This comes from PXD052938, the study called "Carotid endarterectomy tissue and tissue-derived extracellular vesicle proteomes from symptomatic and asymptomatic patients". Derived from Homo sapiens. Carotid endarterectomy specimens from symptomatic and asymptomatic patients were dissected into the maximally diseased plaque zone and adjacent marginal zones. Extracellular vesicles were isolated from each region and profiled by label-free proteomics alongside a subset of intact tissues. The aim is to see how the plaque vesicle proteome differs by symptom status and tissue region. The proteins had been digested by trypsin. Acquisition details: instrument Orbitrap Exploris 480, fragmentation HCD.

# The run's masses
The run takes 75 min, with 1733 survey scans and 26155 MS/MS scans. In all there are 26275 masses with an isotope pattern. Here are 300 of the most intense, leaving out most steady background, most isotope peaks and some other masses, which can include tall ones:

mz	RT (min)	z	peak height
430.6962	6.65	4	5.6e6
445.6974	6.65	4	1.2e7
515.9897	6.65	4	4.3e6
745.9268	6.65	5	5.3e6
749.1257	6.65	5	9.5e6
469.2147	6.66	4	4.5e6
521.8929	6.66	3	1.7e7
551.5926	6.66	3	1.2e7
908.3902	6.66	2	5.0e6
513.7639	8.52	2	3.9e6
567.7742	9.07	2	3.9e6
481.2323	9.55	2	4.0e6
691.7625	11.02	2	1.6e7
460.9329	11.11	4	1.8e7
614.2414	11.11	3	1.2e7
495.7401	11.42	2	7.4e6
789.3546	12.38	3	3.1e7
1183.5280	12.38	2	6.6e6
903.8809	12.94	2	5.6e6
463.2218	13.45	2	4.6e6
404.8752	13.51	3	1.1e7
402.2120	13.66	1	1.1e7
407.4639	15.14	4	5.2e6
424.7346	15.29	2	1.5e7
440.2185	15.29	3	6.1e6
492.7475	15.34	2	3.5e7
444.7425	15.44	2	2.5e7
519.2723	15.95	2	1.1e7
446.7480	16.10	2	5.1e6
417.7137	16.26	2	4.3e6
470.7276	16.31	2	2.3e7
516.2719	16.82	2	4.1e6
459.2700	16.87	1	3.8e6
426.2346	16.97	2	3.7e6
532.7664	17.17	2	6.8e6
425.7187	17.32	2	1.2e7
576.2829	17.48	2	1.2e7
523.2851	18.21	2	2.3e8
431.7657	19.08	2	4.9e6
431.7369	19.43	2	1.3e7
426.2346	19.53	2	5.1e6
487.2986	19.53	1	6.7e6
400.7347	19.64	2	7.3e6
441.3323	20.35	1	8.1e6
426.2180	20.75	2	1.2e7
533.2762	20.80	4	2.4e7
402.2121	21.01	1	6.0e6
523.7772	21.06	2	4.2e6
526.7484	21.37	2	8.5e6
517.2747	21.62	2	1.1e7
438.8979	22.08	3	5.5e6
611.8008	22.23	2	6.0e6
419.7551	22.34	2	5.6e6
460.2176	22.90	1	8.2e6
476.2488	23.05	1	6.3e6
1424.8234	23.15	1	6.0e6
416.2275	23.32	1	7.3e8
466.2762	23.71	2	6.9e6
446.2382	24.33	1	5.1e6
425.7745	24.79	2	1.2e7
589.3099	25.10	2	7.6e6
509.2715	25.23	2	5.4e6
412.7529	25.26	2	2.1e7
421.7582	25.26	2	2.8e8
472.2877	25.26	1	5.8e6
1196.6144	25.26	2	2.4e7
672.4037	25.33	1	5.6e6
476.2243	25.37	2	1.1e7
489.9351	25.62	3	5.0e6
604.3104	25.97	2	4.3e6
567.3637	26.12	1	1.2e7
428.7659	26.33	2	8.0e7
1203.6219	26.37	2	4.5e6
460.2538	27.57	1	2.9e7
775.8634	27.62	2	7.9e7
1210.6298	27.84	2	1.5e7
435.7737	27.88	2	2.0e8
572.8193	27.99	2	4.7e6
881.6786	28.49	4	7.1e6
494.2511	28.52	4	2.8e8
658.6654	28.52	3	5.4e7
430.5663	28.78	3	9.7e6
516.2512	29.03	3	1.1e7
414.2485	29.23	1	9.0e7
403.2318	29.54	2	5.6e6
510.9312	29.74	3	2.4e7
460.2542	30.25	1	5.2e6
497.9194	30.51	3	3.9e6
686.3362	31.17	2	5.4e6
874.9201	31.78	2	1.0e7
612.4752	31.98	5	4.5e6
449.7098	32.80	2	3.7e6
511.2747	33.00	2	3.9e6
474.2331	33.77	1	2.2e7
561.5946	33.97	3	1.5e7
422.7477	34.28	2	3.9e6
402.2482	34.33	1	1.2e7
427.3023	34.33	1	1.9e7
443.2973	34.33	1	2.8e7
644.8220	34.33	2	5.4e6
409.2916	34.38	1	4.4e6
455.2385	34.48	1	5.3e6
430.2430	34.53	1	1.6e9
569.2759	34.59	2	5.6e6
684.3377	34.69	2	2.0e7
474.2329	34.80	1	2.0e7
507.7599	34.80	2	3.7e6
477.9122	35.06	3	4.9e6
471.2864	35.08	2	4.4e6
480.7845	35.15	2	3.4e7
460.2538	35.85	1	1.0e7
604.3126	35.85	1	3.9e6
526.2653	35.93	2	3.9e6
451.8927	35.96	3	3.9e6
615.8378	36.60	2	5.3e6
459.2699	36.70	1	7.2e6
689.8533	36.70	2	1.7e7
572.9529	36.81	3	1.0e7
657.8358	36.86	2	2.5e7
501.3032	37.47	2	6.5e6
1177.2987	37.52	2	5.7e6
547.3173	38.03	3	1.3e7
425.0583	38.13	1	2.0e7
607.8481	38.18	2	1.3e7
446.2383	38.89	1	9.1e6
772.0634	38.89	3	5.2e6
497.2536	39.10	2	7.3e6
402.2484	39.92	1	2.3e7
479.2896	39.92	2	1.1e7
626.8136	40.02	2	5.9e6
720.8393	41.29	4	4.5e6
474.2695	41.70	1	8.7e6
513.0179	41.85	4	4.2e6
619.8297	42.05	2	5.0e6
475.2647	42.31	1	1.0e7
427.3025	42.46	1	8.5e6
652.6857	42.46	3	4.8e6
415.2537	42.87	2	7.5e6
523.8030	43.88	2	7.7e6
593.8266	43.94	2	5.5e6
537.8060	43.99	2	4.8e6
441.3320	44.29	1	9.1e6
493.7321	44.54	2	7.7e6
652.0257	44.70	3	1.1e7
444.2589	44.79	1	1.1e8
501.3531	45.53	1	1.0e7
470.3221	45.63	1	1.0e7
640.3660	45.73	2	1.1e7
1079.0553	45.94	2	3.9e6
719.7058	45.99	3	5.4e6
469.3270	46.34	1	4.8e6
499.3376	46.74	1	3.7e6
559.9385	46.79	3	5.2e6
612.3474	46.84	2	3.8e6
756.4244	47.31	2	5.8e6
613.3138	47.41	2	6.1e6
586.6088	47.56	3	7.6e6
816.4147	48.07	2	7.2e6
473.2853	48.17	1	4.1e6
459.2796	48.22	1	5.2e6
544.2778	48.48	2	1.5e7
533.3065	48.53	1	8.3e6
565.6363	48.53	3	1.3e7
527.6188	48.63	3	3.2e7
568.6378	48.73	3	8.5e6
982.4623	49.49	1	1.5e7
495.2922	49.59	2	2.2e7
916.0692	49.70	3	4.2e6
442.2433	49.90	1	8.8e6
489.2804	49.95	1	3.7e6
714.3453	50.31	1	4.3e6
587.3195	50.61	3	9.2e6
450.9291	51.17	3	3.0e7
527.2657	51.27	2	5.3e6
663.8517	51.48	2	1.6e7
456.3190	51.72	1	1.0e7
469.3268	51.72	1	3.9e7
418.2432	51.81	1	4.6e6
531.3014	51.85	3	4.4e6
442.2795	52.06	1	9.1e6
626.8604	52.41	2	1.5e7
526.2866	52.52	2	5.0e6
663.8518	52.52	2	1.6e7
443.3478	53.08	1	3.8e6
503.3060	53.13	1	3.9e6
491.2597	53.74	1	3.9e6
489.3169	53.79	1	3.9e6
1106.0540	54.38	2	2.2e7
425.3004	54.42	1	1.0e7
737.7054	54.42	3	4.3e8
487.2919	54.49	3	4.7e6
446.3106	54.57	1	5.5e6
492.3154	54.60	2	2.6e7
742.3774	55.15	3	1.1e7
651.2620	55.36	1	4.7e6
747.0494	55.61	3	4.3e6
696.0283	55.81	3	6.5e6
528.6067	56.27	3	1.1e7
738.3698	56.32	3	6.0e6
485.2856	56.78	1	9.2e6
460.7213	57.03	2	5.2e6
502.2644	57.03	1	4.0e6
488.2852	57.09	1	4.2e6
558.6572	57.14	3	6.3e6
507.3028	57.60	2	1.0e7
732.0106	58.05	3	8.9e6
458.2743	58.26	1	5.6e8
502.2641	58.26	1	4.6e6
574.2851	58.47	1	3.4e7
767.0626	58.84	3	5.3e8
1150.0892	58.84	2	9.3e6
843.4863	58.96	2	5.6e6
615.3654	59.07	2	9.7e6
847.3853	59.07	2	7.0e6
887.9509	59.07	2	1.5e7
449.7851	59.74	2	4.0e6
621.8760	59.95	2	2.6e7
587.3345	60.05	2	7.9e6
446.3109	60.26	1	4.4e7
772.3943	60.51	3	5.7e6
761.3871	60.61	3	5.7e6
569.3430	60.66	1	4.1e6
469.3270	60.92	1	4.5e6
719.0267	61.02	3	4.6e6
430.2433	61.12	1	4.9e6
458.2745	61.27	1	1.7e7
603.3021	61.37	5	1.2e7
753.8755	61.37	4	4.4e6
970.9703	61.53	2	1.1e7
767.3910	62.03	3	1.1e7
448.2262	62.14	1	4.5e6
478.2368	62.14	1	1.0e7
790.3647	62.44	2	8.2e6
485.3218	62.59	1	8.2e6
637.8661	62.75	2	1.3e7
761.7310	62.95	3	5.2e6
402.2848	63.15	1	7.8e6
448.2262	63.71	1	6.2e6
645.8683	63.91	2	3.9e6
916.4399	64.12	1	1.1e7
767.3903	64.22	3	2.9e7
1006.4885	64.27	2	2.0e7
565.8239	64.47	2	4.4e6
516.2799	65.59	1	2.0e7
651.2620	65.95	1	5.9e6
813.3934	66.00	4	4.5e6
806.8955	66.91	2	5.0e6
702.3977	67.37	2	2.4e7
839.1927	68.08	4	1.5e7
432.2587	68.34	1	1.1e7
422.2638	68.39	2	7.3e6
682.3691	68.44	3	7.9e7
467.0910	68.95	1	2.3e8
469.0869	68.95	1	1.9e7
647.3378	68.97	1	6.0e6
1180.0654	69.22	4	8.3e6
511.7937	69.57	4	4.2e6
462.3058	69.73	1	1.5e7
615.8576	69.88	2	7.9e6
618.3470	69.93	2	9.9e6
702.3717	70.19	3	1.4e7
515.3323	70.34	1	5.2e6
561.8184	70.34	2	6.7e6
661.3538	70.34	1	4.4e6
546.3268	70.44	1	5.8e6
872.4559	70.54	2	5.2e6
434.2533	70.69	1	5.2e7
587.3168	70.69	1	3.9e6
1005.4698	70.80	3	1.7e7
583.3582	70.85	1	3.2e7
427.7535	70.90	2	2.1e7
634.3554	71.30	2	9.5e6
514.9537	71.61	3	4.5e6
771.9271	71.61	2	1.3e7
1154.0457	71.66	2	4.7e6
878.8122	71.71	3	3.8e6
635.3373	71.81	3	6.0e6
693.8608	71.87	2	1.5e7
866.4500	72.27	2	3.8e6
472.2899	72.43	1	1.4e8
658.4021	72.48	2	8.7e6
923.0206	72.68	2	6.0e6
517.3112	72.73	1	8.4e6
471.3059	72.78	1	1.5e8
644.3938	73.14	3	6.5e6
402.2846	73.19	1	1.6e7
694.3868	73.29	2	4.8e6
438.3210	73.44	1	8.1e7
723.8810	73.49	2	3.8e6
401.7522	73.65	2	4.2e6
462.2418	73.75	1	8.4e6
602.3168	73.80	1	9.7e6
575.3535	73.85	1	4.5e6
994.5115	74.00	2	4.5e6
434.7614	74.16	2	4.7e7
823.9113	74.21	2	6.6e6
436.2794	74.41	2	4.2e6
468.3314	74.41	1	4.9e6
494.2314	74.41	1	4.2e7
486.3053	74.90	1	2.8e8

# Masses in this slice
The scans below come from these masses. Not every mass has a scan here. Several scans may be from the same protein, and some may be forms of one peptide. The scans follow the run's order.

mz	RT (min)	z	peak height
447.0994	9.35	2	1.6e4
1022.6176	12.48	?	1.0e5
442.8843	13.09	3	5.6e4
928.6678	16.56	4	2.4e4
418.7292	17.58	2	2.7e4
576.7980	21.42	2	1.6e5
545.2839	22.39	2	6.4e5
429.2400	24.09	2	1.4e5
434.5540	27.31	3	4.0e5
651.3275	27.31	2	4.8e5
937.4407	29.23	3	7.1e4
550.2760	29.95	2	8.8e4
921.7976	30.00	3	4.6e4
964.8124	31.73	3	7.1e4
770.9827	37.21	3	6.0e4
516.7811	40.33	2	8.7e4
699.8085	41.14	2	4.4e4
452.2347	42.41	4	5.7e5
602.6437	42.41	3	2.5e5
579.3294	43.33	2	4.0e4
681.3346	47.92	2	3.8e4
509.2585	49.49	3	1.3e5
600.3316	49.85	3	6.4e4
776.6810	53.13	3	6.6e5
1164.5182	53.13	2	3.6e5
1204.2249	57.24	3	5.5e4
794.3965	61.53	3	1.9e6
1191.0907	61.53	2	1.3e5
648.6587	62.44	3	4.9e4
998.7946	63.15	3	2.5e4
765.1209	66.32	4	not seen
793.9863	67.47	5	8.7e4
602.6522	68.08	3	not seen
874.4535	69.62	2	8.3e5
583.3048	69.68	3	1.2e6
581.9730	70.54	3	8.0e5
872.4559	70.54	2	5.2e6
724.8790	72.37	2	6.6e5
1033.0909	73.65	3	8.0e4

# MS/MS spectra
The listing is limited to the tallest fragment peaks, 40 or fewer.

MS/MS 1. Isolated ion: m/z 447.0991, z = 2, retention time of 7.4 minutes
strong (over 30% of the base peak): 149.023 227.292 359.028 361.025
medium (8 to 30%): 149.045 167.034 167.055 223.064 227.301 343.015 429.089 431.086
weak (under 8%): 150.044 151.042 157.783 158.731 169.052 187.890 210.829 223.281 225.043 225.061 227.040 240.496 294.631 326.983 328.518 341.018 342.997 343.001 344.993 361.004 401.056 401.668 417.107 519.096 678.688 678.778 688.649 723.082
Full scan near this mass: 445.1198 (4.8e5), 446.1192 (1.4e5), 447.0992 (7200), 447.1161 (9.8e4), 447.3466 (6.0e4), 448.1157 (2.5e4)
Identified fragments: no ion series assigned
Suggested sequence: unidentified

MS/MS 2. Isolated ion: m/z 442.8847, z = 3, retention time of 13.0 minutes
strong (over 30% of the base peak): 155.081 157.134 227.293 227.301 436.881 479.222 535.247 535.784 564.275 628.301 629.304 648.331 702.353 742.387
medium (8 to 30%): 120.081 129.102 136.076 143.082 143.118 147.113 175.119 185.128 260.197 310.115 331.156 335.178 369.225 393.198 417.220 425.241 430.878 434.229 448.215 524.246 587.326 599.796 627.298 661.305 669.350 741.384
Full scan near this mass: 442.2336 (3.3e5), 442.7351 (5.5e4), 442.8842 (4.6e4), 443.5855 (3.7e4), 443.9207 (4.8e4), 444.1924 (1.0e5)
Identified fragments: no ion series assigned
Suggested sequence: none found

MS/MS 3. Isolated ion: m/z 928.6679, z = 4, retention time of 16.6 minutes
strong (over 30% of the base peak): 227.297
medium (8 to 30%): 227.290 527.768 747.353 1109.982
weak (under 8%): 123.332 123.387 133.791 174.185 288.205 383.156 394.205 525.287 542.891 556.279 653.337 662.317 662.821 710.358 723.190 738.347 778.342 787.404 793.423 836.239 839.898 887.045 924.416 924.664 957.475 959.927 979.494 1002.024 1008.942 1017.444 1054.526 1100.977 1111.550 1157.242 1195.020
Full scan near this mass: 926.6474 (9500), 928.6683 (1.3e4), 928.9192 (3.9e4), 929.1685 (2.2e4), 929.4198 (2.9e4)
Identified fragments:
  787.404 y8
  394.205 y8²⁺
  957.475 y10
  1054.526 y11
  527.768 y11²⁺
  1111.550 y12
  556.279 y12²⁺
  662.317 y14²⁺
  747.353 y16²⁺
  839.898 y18²⁺
  653.337 b7
  710.358 b8
  959.927 b21²⁺
  1017.444 b22²⁺
  1109.982 b24²⁺
  1195.020 b26²⁺
  738.347 y16-H2O²⁺
  1100.977 b24-H2O²⁺
  924.416 precursor-NH3⁴⁺
  383.156 internal P(+15.99)GPD
  924.664 precursor-NH3⁴⁺ iso1
Suggested sequence: VGDRGPAGPP(+15.99)GGP(+15.99)GDKGDP(+15.99)GEDGQP(+15.99)GPDGPP(+15.99)GPAGTTGQR (confidence 0.30) or anything else (confidence 0.70)

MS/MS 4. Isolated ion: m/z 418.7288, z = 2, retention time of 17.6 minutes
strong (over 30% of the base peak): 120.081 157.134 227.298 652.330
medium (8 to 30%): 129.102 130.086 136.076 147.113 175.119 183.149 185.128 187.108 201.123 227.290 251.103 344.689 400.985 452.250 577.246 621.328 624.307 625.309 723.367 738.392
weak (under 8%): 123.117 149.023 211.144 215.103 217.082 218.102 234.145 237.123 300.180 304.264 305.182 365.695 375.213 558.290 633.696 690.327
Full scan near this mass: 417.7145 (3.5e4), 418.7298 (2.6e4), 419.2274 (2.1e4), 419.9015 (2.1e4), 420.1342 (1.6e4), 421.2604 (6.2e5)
Identified fragments:
  147.113 y1
  234.145 y2
  305.182 y3
  452.250 y4
  652.330 y6
  723.367 y7
  185.128 b2
  129.102 y1-H2O
  130.086 y1-NH3
  157.134 a2
  120.081 imm. F
Suggested sequence: LAAEFASK (confidence 0.99)

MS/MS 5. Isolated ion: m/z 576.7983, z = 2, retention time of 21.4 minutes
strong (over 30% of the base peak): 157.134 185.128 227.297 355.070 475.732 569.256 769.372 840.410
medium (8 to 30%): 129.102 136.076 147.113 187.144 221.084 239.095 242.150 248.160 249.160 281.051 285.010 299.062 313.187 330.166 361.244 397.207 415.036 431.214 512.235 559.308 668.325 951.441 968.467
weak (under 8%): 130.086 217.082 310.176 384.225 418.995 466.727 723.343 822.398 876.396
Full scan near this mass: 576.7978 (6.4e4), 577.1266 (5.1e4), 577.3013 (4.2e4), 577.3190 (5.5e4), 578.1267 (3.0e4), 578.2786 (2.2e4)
Identified fragments:
  147.113 y1
  310.176 y2
  397.207 y3
  512.235 y4
  569.256 y5
  668.325 y6
  769.372 y7
  840.410 y8
  968.467 y9
  185.128 b2
  313.187 b3
  384.225 b4
  129.102 y1-H2O
  130.086 y1-NH3
  822.398 y8-H2O
  951.441 y9-NH3
  475.732 y9-H2O²⁺
  157.134 a2
  242.150 internal LQ
  136.076 imm. Y
Suggested sequence: ALQATVGN(+0.98)SYK (confidence 0.99)

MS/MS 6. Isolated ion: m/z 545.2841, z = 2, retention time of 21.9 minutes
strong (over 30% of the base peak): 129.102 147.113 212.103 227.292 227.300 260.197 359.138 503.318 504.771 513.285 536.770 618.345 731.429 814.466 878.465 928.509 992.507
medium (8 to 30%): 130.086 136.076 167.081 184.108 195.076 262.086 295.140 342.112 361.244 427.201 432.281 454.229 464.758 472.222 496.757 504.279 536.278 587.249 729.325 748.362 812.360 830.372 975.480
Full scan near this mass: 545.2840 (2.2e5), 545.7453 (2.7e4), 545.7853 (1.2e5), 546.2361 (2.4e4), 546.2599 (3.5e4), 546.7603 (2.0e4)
Identified fragments:
  147.113 y1
  260.197 y2
  361.244 y3
  432.281 y4
  503.318 y5
  618.345 y6
  731.429 y7
  878.465 y8
  992.507 y9
  496.757 y9²⁺
  212.103 b2
  359.138 b3
  472.222 b4
  587.249 b5
  729.325 b7
  830.372 b8
  129.102 y1-H2O
  130.086 y1-NH3
  814.466 y8-CH4SO
  928.509 y9-CH4SO
  975.480 y9-NH3
  464.758 y9-CH4SO²⁺
  195.076 b2-NH3
  295.140 b3-CH4SO
  342.112 b3-NH3
  812.360 b8-H2O
  184.108 a2
  513.285 precursor-CH4SO²⁺
  536.278 precursor-H2O²⁺
  536.770 precursor-NH3²⁺
  262.086 internal NM(+15.99)
Suggested sequence: PNM(+15.99)IDAATLK (confidence 0.99)

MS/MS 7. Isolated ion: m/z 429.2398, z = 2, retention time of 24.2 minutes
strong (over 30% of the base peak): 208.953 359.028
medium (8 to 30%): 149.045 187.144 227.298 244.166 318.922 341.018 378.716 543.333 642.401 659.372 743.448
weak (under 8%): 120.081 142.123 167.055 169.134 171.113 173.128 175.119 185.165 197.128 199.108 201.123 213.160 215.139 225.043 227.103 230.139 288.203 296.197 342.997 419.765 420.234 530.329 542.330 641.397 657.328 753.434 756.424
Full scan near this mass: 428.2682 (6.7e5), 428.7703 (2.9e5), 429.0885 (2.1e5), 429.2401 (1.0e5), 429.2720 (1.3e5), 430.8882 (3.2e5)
Identified fragments:
  175.119 y1
  288.203 y2
  530.329 y4
  659.372 y5
  756.424 y6
  378.716 y6²⁺
  199.108 b2
  171.113 a2
  420.234 precursor-H2O²⁺
Suggested sequence: TPEELLR (confidence 0.90)

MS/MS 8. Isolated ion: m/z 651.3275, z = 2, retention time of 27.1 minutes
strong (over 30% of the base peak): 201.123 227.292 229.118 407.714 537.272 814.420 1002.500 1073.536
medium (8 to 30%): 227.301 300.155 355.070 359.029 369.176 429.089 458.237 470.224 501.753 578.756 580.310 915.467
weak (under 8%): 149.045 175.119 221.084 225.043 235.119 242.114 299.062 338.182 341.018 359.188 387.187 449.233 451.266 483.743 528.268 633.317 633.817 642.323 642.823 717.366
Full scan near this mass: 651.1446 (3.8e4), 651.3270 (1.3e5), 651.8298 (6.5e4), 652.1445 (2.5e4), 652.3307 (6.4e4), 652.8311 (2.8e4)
Identified fragments:
  175.119 y1
  338.182 y2
  451.266 y3
  580.310 y4
  717.366 y5
  359.188 y5²⁺
  814.420 y6
  407.714 y6²⁺
  915.467 y7
  458.237 y7²⁺
  1002.500 y8
  501.753 y8²⁺
  1073.536 y9
  537.272 y9²⁺
  229.118 b2
  300.155 b3
  387.187 b4
  449.233 y7-H2O²⁺
  528.268 y9-H2O²⁺
  369.176 b4-H2O
  470.224 b5-H2O
  201.123 a2
  642.323 precursor-H2O²⁺
  235.119 internal PH
  642.823 precursor-H2O²⁺ iso1
Suggested sequence: DIASTPHELYR (confidence 0.99)

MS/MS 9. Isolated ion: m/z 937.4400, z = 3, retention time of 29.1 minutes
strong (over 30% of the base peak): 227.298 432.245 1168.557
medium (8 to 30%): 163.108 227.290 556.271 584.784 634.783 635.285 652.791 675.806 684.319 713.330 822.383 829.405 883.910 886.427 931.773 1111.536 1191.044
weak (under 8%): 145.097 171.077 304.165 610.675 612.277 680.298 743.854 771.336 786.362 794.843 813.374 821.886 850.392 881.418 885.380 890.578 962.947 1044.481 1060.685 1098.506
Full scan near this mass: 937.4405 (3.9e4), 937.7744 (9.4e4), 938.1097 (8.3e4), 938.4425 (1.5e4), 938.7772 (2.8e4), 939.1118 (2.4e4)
Identified fragments:
  829.405 y8
  886.427 y9
  1111.536 y11
  556.271 y11²⁺
  1168.557 y12
  584.784 y12²⁺
  771.336 b8
  885.380 b9
  634.783 b14²⁺
  684.319 b15²⁺
  786.362 b17²⁺
  821.886 b18²⁺
  850.392 b19²⁺
  962.947 b21²⁺
  675.806 b15-NH3²⁺
  813.374 b18-NH3²⁺
  171.077 internal P(+15.99)G
  304.165 internal VGF
  635.285 b14²⁺ iso1
Suggested sequence: GNP(+15.99)GSRGENGPTGAVGFAGPQGP(+15.99)DGQP(+15.99)GVK (confidence 0.35) or anything else (confidence 0.65)

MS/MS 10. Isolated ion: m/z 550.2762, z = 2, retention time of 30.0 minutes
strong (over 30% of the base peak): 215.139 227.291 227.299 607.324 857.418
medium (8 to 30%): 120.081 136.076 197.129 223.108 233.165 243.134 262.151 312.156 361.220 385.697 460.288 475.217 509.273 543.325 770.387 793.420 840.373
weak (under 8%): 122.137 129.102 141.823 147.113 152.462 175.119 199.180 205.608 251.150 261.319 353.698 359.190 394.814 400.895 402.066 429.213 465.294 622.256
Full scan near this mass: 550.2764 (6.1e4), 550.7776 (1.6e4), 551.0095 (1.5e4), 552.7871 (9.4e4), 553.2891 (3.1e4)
Identified fragments:
  175.119 y1
  262.151 y2
  361.220 y3
  460.288 y4
  607.324 y5
  770.387 y6
  385.697 y6²⁺
  857.418 y7
  429.213 y7²⁺
  243.134 b2
  543.325 y5-CH4SO
  353.698 y6-CH4SO²⁺
  793.420 y7-CH4SO
  312.156 b3-H2O
  475.217 b4-H2O
  622.256 b5-H2O
  215.139 a2
  136.076 imm. Y
Suggested sequence: ELSYM(+15.99)VVSR (confidence 0.99)

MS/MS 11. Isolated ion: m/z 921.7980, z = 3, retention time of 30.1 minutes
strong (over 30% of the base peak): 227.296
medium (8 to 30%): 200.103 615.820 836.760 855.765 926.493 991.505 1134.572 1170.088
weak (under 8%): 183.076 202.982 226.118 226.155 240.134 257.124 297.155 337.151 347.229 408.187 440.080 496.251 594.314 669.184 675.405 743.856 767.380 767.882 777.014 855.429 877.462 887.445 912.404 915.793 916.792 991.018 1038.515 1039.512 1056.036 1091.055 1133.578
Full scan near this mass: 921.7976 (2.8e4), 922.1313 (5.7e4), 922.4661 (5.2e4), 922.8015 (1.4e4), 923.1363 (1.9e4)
Identified fragments:
  347.229 y3
  675.405 y6
  877.462 y8
  991.505 y9
  1133.578 y11
  615.820 y12²⁺
  926.493 y18²⁺
  991.018 y19²⁺
  1091.055 y21²⁺
  1134.572 y22²⁺
  1170.088 y23²⁺
  855.429 y26³⁺
  200.103 b2
  257.124 b3
  496.251 b6
  912.404 b10
  767.380 b16²⁺
  183.076 b2-NH3
  337.151 b4-NH3
  408.187 b5-NH3
  915.793 precursor-H2O³⁺
  226.118 internal GPA
  226.155 internal PK
  240.134 internal PAA
  297.155 internal GPAA
  767.882 b16²⁺ iso1
Suggested sequence: AQGPAASAEEPKPVEAPAANSDQTVTVK (confidence 0.90)

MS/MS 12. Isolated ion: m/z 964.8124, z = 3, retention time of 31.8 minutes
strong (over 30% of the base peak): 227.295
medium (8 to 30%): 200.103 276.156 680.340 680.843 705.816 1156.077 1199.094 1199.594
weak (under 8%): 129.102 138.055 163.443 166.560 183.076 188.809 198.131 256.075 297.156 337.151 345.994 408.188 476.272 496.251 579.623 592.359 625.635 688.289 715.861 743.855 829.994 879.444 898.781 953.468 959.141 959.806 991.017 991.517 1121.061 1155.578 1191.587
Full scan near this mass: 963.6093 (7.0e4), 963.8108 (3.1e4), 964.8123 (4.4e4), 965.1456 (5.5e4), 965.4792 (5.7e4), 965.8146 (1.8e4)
Compared with scan 11, the neutral mass is about 129.04 Da heavier. Shared peaks include scan 11's b2 and b6. Shifted by that mass, divided by the ion's charge: that scan's y3 to 476.272 (y4 here), y12²⁺ to 680.340 (y13²⁺ here), y18²⁺ to 991.017 (y19²⁺ here), y21²⁺ to 1155.578 (y22²⁺ here), y22²⁺ to 1199.094 (y23²⁺ here).
Identified fragments:
  276.156 y2
  476.272 y4
  1191.587 y11
  680.340 y13²⁺
  715.861 y14²⁺
  991.017 y19²⁺
  1155.578 y22²⁺
  1199.094 y23²⁺
  879.444 y26³⁺
  200.103 b2
  496.251 b6
  183.076 b2-NH3
  337.151 b4-NH3
  408.188 b5-NH3
  959.141 precursor-NH3³⁺
  297.156 internal GPAA
  680.843 y13²⁺ iso1
  991.517 y19²⁺ iso1
  1199.594 y23²⁺ iso1
Suggested sequence: AQGPAASAEEPKPVEAPAANSDQTVTVKE (confidence 0.90)

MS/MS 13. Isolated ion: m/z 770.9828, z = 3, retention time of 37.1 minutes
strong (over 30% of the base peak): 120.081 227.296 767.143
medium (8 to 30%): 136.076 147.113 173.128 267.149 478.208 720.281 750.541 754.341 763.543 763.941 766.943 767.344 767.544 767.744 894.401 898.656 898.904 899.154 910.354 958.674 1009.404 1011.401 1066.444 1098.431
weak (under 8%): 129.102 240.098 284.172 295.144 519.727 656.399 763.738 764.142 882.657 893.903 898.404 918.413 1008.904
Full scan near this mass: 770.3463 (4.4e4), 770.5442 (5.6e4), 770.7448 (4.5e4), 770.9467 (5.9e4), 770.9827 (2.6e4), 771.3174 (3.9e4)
Identified fragments:
  147.113 y1
  720.281 y6
  910.354 y7
  1011.401 y8
  1098.431 y9
  1008.904 y17²⁺
  295.144 b2
  1066.444 b9
  129.102 y1-H2O
  267.149 a2
  120.081 imm. F
  1009.404 y17²⁺ iso1
Suggested sequence: FFTSHNGM(+15.99)QFSTW(+3.99)DNDNDK (confidence 0.40) or anything else (confidence 0.60)

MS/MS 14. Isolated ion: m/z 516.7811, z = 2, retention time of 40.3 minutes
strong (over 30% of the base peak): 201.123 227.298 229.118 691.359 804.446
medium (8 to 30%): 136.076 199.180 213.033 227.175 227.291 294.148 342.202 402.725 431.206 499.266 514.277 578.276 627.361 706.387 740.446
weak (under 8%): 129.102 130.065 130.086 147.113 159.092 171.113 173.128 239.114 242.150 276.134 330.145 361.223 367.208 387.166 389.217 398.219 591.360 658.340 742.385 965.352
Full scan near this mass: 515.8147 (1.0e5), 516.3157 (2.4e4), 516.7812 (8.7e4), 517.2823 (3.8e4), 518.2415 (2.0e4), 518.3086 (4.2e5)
Identified fragments:
  147.113 y1
  294.148 y2
  431.206 y3
  578.276 y4
  691.359 y5
  804.446 y6
  402.725 y6²⁺
  229.118 b2
  342.202 b3
  129.102 y1-H2O
  130.086 y1-NH3
  367.208 y3-CH4SO
  514.277 y4-CH4SO
  627.361 y5-CH4SO
  740.446 y6-CH4SO
  201.123 a2
  199.180 internal IL-CO
  227.175 internal IL
  398.219 internal LFH
Suggested sequence: DILLFHM(+15.99)K (confidence 0.99)

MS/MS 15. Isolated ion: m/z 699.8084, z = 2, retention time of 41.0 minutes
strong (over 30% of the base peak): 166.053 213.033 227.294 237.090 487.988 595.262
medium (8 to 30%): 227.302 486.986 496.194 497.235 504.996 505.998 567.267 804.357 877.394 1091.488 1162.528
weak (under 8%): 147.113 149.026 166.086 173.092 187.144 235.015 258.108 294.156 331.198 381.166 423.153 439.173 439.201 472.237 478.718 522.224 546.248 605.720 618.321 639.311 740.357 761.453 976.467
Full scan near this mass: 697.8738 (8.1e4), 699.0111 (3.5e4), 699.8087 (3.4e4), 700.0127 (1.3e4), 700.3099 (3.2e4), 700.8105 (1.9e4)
Identified fragments:
  166.053 y1
  237.090 y2
  423.153 y4
  522.224 y5
  804.357 y8
  439.173 b3
  496.194 b4
  595.262 b5
  877.394 b8
  439.201 b8²⁺
  976.467 b9
  1091.488 b10
  546.248 b10²⁺
  1162.528 b11
  173.092 y2-CH4SO
  740.357 y8-CH4SO
  567.267 a5
  258.108 internal DAA
  294.156 internal HGV
  381.166 internal WHG
  497.235 internal PGQVD
Suggested sequence: DWHGVPGQVDAAM(+15.99) (confidence 0.99)

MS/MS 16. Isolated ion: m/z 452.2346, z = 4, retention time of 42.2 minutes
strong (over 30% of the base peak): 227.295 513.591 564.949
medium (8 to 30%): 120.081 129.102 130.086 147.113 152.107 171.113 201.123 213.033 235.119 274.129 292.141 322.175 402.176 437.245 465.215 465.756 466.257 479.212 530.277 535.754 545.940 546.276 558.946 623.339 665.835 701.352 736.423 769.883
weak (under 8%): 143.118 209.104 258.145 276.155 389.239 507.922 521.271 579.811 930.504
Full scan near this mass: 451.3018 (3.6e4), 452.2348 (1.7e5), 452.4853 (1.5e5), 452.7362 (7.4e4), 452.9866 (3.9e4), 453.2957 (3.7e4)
Identified fragments:
  147.113 y1
  276.155 y2
  389.239 y3
  623.339 y5
  736.423 y6
  437.245 y7²⁺
  930.504 y8
  465.756 y8²⁺
  530.277 y9²⁺
  579.811 y10²⁺
  665.835 y12²⁺
  701.352 y13²⁺
  769.883 y14²⁺
  513.591 y14³⁺
  545.940 y15³⁺
  564.949 y16³⁺
  171.113 b2
  535.754 b11²⁺
  129.102 y1-H2O
  130.086 y1-NH3
  258.145 y2-H2O
  521.271 y9-H2O²⁺
  143.118 a2
  201.123 internal LS
  209.104 internal HA
  235.119 internal PH
  292.141 internal GPH
  120.081 imm. F
  546.276 y15³⁺ iso1
Suggested sequence: LGPHAGDVEGHLSFLEK (confidence 0.99)

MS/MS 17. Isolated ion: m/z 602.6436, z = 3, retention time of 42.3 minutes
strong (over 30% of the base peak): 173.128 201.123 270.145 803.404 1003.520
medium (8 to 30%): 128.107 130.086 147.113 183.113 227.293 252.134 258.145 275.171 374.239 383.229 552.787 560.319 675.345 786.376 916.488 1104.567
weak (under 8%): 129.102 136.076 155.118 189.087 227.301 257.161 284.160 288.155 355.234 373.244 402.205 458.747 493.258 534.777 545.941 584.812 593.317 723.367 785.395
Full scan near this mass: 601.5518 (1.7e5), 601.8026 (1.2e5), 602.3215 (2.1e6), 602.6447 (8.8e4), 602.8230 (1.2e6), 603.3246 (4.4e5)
Identified fragments:
  147.113 y1
  545.941 y15³⁺
  129.102 y1-H2O
  130.086 y1-NH3
  258.145 y2-H2O
Suggested sequence: LGPHAGDVEGHLSFLEK (confidence 0.60) or anything else (confidence 0.40)
Further peaks fit a co-eluting peptide: VTSIQDWVQK, 2+, precursor 602.32. Ions: b2 201.123, y2 275.171, b3 288.155, y3 374.239, y4 560.319, y5 675.345, y6 803.404, y7 916.488, y8 1003.520, y9 1104.567

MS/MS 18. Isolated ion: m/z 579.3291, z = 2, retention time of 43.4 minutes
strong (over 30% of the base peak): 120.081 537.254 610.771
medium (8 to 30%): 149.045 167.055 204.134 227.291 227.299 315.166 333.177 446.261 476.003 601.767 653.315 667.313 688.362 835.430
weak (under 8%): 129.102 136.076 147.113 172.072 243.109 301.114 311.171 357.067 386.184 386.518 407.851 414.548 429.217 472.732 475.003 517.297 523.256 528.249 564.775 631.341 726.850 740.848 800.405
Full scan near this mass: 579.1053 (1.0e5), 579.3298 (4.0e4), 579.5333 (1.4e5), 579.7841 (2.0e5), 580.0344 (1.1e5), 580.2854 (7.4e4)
Identified fragments:
  147.113 y1
  204.134 y2
  172.072 b2
  301.114 b3
  129.102 y1-H2O
Suggested sequence: NGEILQISVGK (confidence 0.90)

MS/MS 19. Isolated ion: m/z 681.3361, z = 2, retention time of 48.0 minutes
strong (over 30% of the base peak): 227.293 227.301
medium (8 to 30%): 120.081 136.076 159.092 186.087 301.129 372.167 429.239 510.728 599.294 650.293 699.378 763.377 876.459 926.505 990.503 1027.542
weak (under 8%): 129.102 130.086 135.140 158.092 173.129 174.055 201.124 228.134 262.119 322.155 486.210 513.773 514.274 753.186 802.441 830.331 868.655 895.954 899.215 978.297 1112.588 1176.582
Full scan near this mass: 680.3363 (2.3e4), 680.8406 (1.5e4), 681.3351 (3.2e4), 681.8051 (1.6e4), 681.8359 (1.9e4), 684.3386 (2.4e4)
Identified fragments:
  322.155 y2
  650.293 y5
  763.377 y6
  876.459 y7
  990.503 y8
  1176.582 y9
  186.087 b2
  372.167 b3
  486.210 b4
  599.294 b5
  699.378 y6-CH4SO
  926.505 y8-CH4SO
  1112.588 y9-CH4SO
  158.092 a2
  159.092 imm. W
Suggested sequence: NAWNIIQAEM(+15.99)R (confidence 0.99)

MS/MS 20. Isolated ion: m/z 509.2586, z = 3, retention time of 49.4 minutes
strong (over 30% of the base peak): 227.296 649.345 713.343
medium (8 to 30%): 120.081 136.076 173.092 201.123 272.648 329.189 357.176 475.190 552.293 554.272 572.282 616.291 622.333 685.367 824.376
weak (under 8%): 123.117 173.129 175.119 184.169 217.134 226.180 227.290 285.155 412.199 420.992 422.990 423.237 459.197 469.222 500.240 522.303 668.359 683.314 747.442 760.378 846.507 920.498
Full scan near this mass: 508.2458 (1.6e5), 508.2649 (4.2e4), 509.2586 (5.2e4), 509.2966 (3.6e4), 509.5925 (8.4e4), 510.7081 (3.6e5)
Identified fragments:
  175.119 y1
  469.222 y3
  616.291 y4
  713.343 y5
  357.176 y5²⁺
  459.197 b4
  572.282 b5
  685.367 b6
  552.293 y4-CH4SO
  649.345 y5-CH4SO
  824.376 y6-NH3
  554.272 b5-H2O
  120.081 imm. F
  136.076 imm. Y
Suggested sequence: YGHTLIQPFM(+15.99)FR (confidence 0.99)

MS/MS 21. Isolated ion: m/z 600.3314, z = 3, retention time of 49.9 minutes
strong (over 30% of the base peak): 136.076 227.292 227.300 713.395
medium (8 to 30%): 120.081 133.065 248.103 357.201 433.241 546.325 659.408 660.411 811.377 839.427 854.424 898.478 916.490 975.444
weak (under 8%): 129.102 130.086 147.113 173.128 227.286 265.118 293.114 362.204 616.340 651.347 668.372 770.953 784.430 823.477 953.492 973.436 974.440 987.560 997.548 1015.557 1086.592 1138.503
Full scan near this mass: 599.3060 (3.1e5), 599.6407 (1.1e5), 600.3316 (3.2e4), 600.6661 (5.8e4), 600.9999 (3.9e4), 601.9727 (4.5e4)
Identified fragments:
  147.113 y1
  616.340 y5
  713.395 y6
  357.201 y6²⁺
  784.430 y7
  770.953 y14²⁺
  916.490 b8
  1015.557 b9
  1086.592 b10
  129.102 y1-H2O
  130.086 y1-NH3
  898.478 b8-H2O
  997.548 b9-H2O
  987.560 a9
  120.081 imm. F
Suggested sequence: EEGIRLFAVAPNQNLK (confidence 0.90)
Further peaks fit a co-eluting peptide: AGDHTTGLGYYLLANTK, 3+, precursor 598.97. Ions: y3 362.204, y4 433.241, y5 546.325, y6 659.408, b10 973.436

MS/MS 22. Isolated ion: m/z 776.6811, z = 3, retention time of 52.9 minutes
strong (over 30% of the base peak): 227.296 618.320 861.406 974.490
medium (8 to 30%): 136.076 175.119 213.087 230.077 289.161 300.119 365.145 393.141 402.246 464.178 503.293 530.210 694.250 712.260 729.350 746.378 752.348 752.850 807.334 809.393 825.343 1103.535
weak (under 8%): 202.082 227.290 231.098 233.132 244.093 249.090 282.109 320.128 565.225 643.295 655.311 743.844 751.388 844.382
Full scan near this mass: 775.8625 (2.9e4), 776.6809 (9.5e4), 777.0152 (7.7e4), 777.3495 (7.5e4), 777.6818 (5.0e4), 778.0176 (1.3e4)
Identified fragments:
  175.119 y1
  289.161 y2
  402.246 y3
  503.293 y4
  618.320 y5
  746.378 y6
  861.406 y7
  974.490 y8
  1103.535 y9
  752.348 y13²⁺
  230.077 b2
  393.141 b3
  464.178 b4
  565.225 b5
  712.260 b6
  825.343 b7
  729.350 y6-NH3
  844.382 y7-NH3
  694.250 b6-H2O
  807.334 b7-H2O
  202.082 a2
  365.145 a3
  213.087 internal PD
  231.098 internal TE
  244.093 internal DQ
  249.090 internal TM(+15.99)
  282.109 internal PDS-H2O
  300.119 internal PDS
  320.128 internal ATM(+15.99)
  530.210 internal PDSTE
  643.295 internal PDSTEI
  136.076 imm. Y
  752.850 y13²⁺ iso1
Suggested sequence: NDYATM(+15.99)LPDSTEIDQDTINR (confidence 0.99)

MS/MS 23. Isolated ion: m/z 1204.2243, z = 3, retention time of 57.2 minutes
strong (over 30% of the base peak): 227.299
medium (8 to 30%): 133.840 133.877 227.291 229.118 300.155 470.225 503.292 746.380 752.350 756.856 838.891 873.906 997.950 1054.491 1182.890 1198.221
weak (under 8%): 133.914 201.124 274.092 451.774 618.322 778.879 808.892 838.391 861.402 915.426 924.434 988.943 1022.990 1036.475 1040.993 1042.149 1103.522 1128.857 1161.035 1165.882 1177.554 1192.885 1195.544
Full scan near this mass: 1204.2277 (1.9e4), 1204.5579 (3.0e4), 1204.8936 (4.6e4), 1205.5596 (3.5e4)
Relative to scan 22, this peptide measures about 1282.63 Da heavier. Recurring here: that scan's y4, y5, y6, y7, y9 and y13²⁺.
Identified fragments:
  503.292 y4
  618.322 y5
  746.380 y6
  861.402 y7
  1103.522 y9
  752.350 y13²⁺
  808.892 y14²⁺
  1165.882 y30³⁺
  229.118 b2
  300.155 b3
  756.856 b13²⁺
  838.391 b14²⁺
  873.906 b15²⁺
  924.434 b16²⁺
  997.950 b17²⁺
  1054.491 b18²⁺
  470.225 b5-H2O
  915.426 b16-H2O²⁺
  988.943 b17-H2O²⁺
  1195.544 b21-NH3²⁺
  201.124 a2
  1182.890 precursor-CH4SO³⁺
  1198.221 precursor-H2O³⁺
Suggested sequence: DIASTPHELYRNDYATM(+15.99)LPDSTEIDQDTINR (confidence 0.90)

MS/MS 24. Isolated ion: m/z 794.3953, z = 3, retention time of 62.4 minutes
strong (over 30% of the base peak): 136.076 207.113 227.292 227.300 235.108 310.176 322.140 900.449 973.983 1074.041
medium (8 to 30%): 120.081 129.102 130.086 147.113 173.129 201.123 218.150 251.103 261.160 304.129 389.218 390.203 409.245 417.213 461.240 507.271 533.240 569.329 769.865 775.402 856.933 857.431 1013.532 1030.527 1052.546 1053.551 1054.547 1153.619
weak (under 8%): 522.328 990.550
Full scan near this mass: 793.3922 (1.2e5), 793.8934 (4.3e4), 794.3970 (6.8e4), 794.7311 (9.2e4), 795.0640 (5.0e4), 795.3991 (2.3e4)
Identified fragments:
  147.113 y1
  310.176 y2
  409.245 y3
  522.328 y4
  775.402 y13²⁺
  856.933 y14²⁺
  900.449 y15²⁺
  973.983 y16²⁺
  1030.527 y17²⁺
  1074.041 y18²⁺
  235.108 b2
  322.140 b3
  129.102 y1-H2O
  130.086 y1-NH3
  304.129 b3-H2O
  417.213 b4-H2O
  207.113 a2
  173.129 internal SL-CO
  201.123 internal SL
  251.103 internal YS
  261.160 internal LF
  120.081 imm. F
  136.076 imm. Y
Suggested sequence: AYSLFSYNTQGRDNELLVYK (confidence 0.99)

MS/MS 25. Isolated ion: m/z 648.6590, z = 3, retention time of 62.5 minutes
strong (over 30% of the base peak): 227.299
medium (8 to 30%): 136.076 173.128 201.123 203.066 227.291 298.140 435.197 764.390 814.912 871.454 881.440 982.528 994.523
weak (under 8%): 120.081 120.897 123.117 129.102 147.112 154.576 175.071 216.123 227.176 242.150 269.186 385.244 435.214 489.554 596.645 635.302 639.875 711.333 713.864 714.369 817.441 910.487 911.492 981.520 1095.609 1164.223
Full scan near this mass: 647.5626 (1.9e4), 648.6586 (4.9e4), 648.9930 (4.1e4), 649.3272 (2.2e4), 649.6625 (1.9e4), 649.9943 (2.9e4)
Identified fragments:
  147.112 y1
  711.333 y6
  881.440 y8
  994.523 y9
  713.864 y12²⁺
  764.390 y13²⁺
  814.912 y14²⁺
  871.454 y15²⁺
  203.066 b2
  129.102 y1-H2O
  817.441 y8-CH4SO
  298.140 b3-H2O
  175.071 a2
  714.369 y12²⁺ iso1
Suggested sequence: DSITTW(+3.99)EILAVSM(+15.99)SDKK (confidence 0.85) or anything else (confidence 0.15)

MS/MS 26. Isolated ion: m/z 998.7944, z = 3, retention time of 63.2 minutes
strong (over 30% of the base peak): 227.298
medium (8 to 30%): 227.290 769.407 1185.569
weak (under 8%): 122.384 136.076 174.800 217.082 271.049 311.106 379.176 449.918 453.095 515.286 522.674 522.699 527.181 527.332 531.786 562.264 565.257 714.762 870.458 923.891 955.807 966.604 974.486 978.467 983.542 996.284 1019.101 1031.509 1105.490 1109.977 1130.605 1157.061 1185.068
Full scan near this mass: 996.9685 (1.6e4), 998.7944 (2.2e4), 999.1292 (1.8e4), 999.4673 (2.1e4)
Identified fragments:
  769.407 y7
  870.458 y8
  983.542 y9
  1130.605 y10
  1031.509 y18²⁺
  1185.068 y21²⁺
  217.082 b2
  527.181 b4
  923.891 b16-H2O²⁺
  136.076 imm. Y
  1185.569 y21²⁺ iso1
Suggested sequence: TDYM(+15.99)VGSYGPRAEEYEFLTPVEEAPK (confidence 0.90)

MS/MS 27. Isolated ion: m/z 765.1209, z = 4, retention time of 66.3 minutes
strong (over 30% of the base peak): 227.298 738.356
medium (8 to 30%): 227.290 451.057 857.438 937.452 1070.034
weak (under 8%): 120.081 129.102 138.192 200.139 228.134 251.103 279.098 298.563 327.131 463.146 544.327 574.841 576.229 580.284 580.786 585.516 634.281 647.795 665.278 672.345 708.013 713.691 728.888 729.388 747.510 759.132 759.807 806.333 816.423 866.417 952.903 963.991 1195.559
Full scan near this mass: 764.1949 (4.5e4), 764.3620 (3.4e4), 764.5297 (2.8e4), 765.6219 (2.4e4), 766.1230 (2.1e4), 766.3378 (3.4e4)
Identified fragments:
  580.284 y10²⁺
  672.345 y12²⁺
  728.888 y13²⁺
  857.438 y16²⁺
  963.991 y18²⁺
  1070.034 y20²⁺
  713.691 y20³⁺
  228.134 b2
  634.281 b6
  806.333 b8
  200.139 a2
  327.131 internal PDN
  120.081 imm. F
  580.786 y10²⁺ iso1
  729.388 y13²⁺ iso1
Suggested sequence: NISDGFDGIPDNVDAALALPAHSYSGRER (confidence 0.90)

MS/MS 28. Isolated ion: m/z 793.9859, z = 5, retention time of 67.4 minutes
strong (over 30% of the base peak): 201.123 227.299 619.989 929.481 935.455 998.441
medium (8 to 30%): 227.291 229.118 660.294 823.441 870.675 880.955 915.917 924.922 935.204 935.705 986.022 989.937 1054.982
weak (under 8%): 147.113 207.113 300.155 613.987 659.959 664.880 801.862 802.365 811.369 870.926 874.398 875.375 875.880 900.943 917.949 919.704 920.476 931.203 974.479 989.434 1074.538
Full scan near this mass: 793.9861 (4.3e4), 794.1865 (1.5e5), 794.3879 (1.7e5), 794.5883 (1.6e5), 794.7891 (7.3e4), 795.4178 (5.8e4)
Identified fragments:
  147.113 y1
  664.880 y11²⁺
  823.441 y14²⁺
  880.955 y15²⁺
  929.481 y16²⁺
  619.989 y16³⁺
  986.022 y17²⁺
  229.118 b2
  300.155 b3
  874.398 b15²⁺
  924.922 b16²⁺
  998.441 b17²⁺
  1054.982 b18²⁺
  920.476 y16-H2O²⁺
  915.917 b16-H2O²⁺
  989.434 b17-H2O²⁺
  201.123 a2
  989.937 b17-H2O²⁺ iso1
Suggested sequence: DIASTPHELYRN(+0.98)DYATM(+15.99)LPDSTEIDQDTINRIIK (confidence 0.75) or anything else (confidence 0.25)

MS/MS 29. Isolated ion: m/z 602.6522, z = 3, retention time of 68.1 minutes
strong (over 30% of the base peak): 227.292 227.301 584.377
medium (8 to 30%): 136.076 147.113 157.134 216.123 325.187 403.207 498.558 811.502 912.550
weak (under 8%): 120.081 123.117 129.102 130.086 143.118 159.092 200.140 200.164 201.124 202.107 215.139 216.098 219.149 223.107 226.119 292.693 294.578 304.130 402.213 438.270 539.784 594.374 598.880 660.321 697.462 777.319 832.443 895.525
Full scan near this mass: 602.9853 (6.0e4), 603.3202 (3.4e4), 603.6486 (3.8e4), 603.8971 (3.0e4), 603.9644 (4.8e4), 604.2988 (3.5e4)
Identified fragments:
  147.113 y1
  584.377 y5
  292.693 y5²⁺
  697.462 y6
  811.502 y7
  912.550 y8
  129.102 y1-H2O
  130.086 y1-NH3
  895.525 y8-NH3
  304.130 b3-H2O
  777.319 b7-H2O
  223.107 a2
  325.187 internal NLP
  438.270 internal LPQV
  136.076 imm. Y
  159.092 imm. W
Suggested sequence: YSAWAESVTNLPQVIK (confidence 0.90)

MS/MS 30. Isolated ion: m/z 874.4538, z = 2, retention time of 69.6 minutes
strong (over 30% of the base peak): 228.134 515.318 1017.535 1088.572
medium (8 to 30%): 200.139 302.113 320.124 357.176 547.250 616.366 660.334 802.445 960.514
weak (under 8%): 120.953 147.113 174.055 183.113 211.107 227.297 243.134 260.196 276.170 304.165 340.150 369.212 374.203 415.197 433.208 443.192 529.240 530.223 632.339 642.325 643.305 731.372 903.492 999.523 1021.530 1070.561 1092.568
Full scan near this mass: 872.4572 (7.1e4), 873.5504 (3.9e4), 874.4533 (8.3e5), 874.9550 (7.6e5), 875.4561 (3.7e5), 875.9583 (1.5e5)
Identified fragments:
  147.113 y1
  260.196 y2
  515.318 y5
  616.366 y6
  802.445 y7
  903.492 y8
  960.514 y9
  1017.535 y10
  1088.572 y11
  228.134 b2
  357.176 b3
  547.250 b4
  660.334 b5
  731.372 b6
  999.523 y10-H2O
  1070.561 y11-H2O
  211.107 b2-NH3
  340.150 b3-NH3
  529.240 b4-H2O
  530.223 b4-NH3
  642.325 b5-H2O
  643.305 b5-NH3
  200.139 a2
  632.339 a5
  243.134 internal LE
  276.170 internal W(+3.99)I-CO
  302.113 internal EW(+3.99)-H2O
  304.165 internal W(+3.99)I
  320.124 internal EW(+3.99)
  369.212 internal PSAL
  415.197 internal LEW(+3.99)-H2O
  433.208 internal LEW(+3.99)
Suggested sequence: NLEW(+3.99)IAGGTWTPSALK (confidence 0.90)

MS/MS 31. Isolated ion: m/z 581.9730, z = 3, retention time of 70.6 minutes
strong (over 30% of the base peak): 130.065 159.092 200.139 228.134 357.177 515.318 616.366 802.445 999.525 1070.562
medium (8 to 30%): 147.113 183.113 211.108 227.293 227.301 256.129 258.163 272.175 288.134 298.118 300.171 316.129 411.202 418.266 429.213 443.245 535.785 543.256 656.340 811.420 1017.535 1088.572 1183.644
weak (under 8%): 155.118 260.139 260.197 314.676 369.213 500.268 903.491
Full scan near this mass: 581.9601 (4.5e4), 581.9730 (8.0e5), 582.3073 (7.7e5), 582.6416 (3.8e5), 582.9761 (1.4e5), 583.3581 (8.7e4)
Relative to scan 30, the neutral mass is about 4.00 Da lighter. Shared peaks include scan 30's y1, y2, y5, y6, y7, y8, y10 and y11. Shifted by that mass: that scan's b4 to 543.256, b5 to 656.340.
Identified fragments:
  147.113 y1
  260.197 y2
  418.266 y4
  515.318 y5
  258.163 y5²⁺
  616.366 y6
  802.445 y7
  903.491 y8
  1017.535 y10
  1088.572 y11
  228.134 b2
  357.177 b3
  543.256 b4
  656.340 b5
  300.171 y6-NH3²⁺
  443.245 y8-H2O²⁺
  999.525 y10-H2O
  500.268 y10-H2O²⁺
  1070.562 y11-H2O
  535.785 y11-H2O²⁺
  1183.644 y12-H2O
  211.108 b2-NH3
  200.139 a2
  256.129 internal PSA
  260.139 internal TW-CO
  288.134 internal TW
  298.118 internal EW-H2O
  316.129 internal EW
  369.213 internal PSAL
  411.202 internal LEW-H2O
  429.213 internal LEW
  159.092 imm. W
Suggested sequence: NLEWIAGGTWTPSALK (confidence 0.99)

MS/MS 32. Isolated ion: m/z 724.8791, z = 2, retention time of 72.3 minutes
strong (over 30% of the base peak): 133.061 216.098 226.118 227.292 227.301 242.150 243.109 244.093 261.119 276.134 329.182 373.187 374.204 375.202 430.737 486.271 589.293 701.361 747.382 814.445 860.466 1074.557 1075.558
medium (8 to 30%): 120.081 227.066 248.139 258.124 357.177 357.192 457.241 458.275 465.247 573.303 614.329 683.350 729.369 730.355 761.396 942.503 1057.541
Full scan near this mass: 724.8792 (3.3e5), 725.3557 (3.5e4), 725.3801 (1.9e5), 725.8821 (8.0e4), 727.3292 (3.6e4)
Identified fragments:
  133.061 y1
  261.119 y2
  374.204 y3
  589.293 y5
  1074.557 y9
  276.134 b2
  375.202 b3
  747.382 b6
  860.466 b7
  1075.558 b9
  243.109 y2-H2O
  244.093 y2-NH3
  357.177 y3-NH3
  258.124 b2-H2O
  357.192 b3-H2O
  729.369 b6-H2O
  730.355 b6-NH3
  1057.541 b9-H2O
  248.139 a2
  216.098 internal SQ
  226.118 internal PQ
  242.150 internal QL
  329.182 internal ISQ
  373.187 internal PQF
  457.241 internal SQLQ
  486.271 internal PQFI
  573.303 internal PQFIS
  701.361 internal PQFISQ
  120.081 imm. F
Suggested sequence: QFVPQFISQLQN (confidence 0.99)

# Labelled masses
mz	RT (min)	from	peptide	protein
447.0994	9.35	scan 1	unknown	-
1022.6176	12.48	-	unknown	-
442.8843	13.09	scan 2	unknown	-
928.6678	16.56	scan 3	VGDRGPAGPP(+15.99)GGP(+15.99)GDKGDP(+15.99)GEDGQP(+15.99)GPDGPP(+15.99)GPAGTTGQR (only a guess)	COL5A2, if the peptide is right
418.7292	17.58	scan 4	LAAEFASK	F5
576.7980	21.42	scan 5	ALQATVGN(+0.98)SYK	LAMP1
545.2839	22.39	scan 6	PNM(+15.99)IDAATLK	FGG
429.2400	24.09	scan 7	TPEELLR	CHMP2A
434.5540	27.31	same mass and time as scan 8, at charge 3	DIASTPHELYR	COL6A2
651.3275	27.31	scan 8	DIASTPHELYR	COL6A2
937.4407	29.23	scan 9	GNP(+15.99)GSRGENGPTGAVGFAGPQGP(+15.99)DGQP(+15.99)GVK (only a guess)	COL5A2, if the peptide is right
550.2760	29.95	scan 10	ELSYM(+15.99)VVSR	CD109
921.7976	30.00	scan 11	AQGPAASAEEPKPVEAPAANSDQTVTVK	BASP1
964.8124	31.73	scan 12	AQGPAASAEEPKPVEAPAANSDQTVTVKE	BASP1
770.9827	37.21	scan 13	FFTSHNGM(+15.99)QFSTW(+3.99)DNDNDK (only a guess)	FGG, if the peptide is right
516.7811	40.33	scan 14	DILLFHM(+15.99)K	COL6A2
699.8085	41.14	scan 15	DWHGVPGQVDAAM(+15.99)	VTN
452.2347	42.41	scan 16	LGPHAGDVEGHLSFLEK	APOA4
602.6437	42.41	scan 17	LGPHAGDVEGHLSFLEK (uncertain)	APOA4, if the peptide is right
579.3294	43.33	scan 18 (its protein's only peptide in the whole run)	NGEILQISVGK	TMX4 (rests on one peptide)
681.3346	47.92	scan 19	NAWNIIQAEM(+15.99)R	TSPAN9
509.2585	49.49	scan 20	YGHTLIQPFM(+15.99)FR	MPO
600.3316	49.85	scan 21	EEGIRLFAVAPNQNLK	COL6A2
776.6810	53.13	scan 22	NDYATM(+15.99)LPDSTEIDQDTINR	COL6A2
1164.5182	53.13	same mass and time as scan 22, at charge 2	NDYATM(+15.99)LPDSTEIDQDTINR	COL6A2
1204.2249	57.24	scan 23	DIASTPHELYRNDYATM(+15.99)LPDSTEIDQDTINR	COL6A2
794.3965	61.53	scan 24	AYSLFSYNTQGRDNELLVYK	APCS
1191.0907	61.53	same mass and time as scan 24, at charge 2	AYSLFSYNTQGRDNELLVYK	APCS
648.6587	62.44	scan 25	DSITTW(+3.99)EILAVSM(+15.99)SDKK	C3
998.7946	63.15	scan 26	TDYM(+15.99)VGSYGPRAEEYEFLTPVEEAPK	ARHGDIA
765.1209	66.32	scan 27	NISDGFDGIPDNVDAALALPAHSYSGRER	VTN
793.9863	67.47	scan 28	DIASTPHELYRN(+0.98)DYATM(+15.99)LPDSTEIDQDTINRIIK (uncertain)	COL6A2, if the peptide is right
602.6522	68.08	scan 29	YSAWAESVTNLPQVIK	C7
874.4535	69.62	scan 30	NLEW(+3.99)IAGGTWTPSALK	COL6A2
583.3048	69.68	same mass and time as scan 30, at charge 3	NLEW(+3.99)IAGGTWTPSALK	COL6A2
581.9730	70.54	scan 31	NLEWIAGGTWTPSALK	COL6A2
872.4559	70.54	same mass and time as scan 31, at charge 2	NLEWIAGGTWTPSALK	COL6A2
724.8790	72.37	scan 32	QFVPQFISQLQN	COL6A2
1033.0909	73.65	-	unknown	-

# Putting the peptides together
- Scans 8, 14, 21, 22, 23, 30, 31 and 32: 7 peptides of Collagen alpha-2(VI) chain (COL6A2, P12110). These scans cover residues 64-83, 182-197, 203-233 and 693-708 of its 1019 residues. Scan 28 may belong here too.
- Scans 11 and 12: 2 peptides of Brain acid soluble protein 1 (BASP1, P80723). These scans cover residues 199-227 of its 227 residues.
- Scans 15 and 27: 2 peptides of Vitronectin (VTN, P04004). These scans cover residues 242-270 and 338-350 of its 478 residues.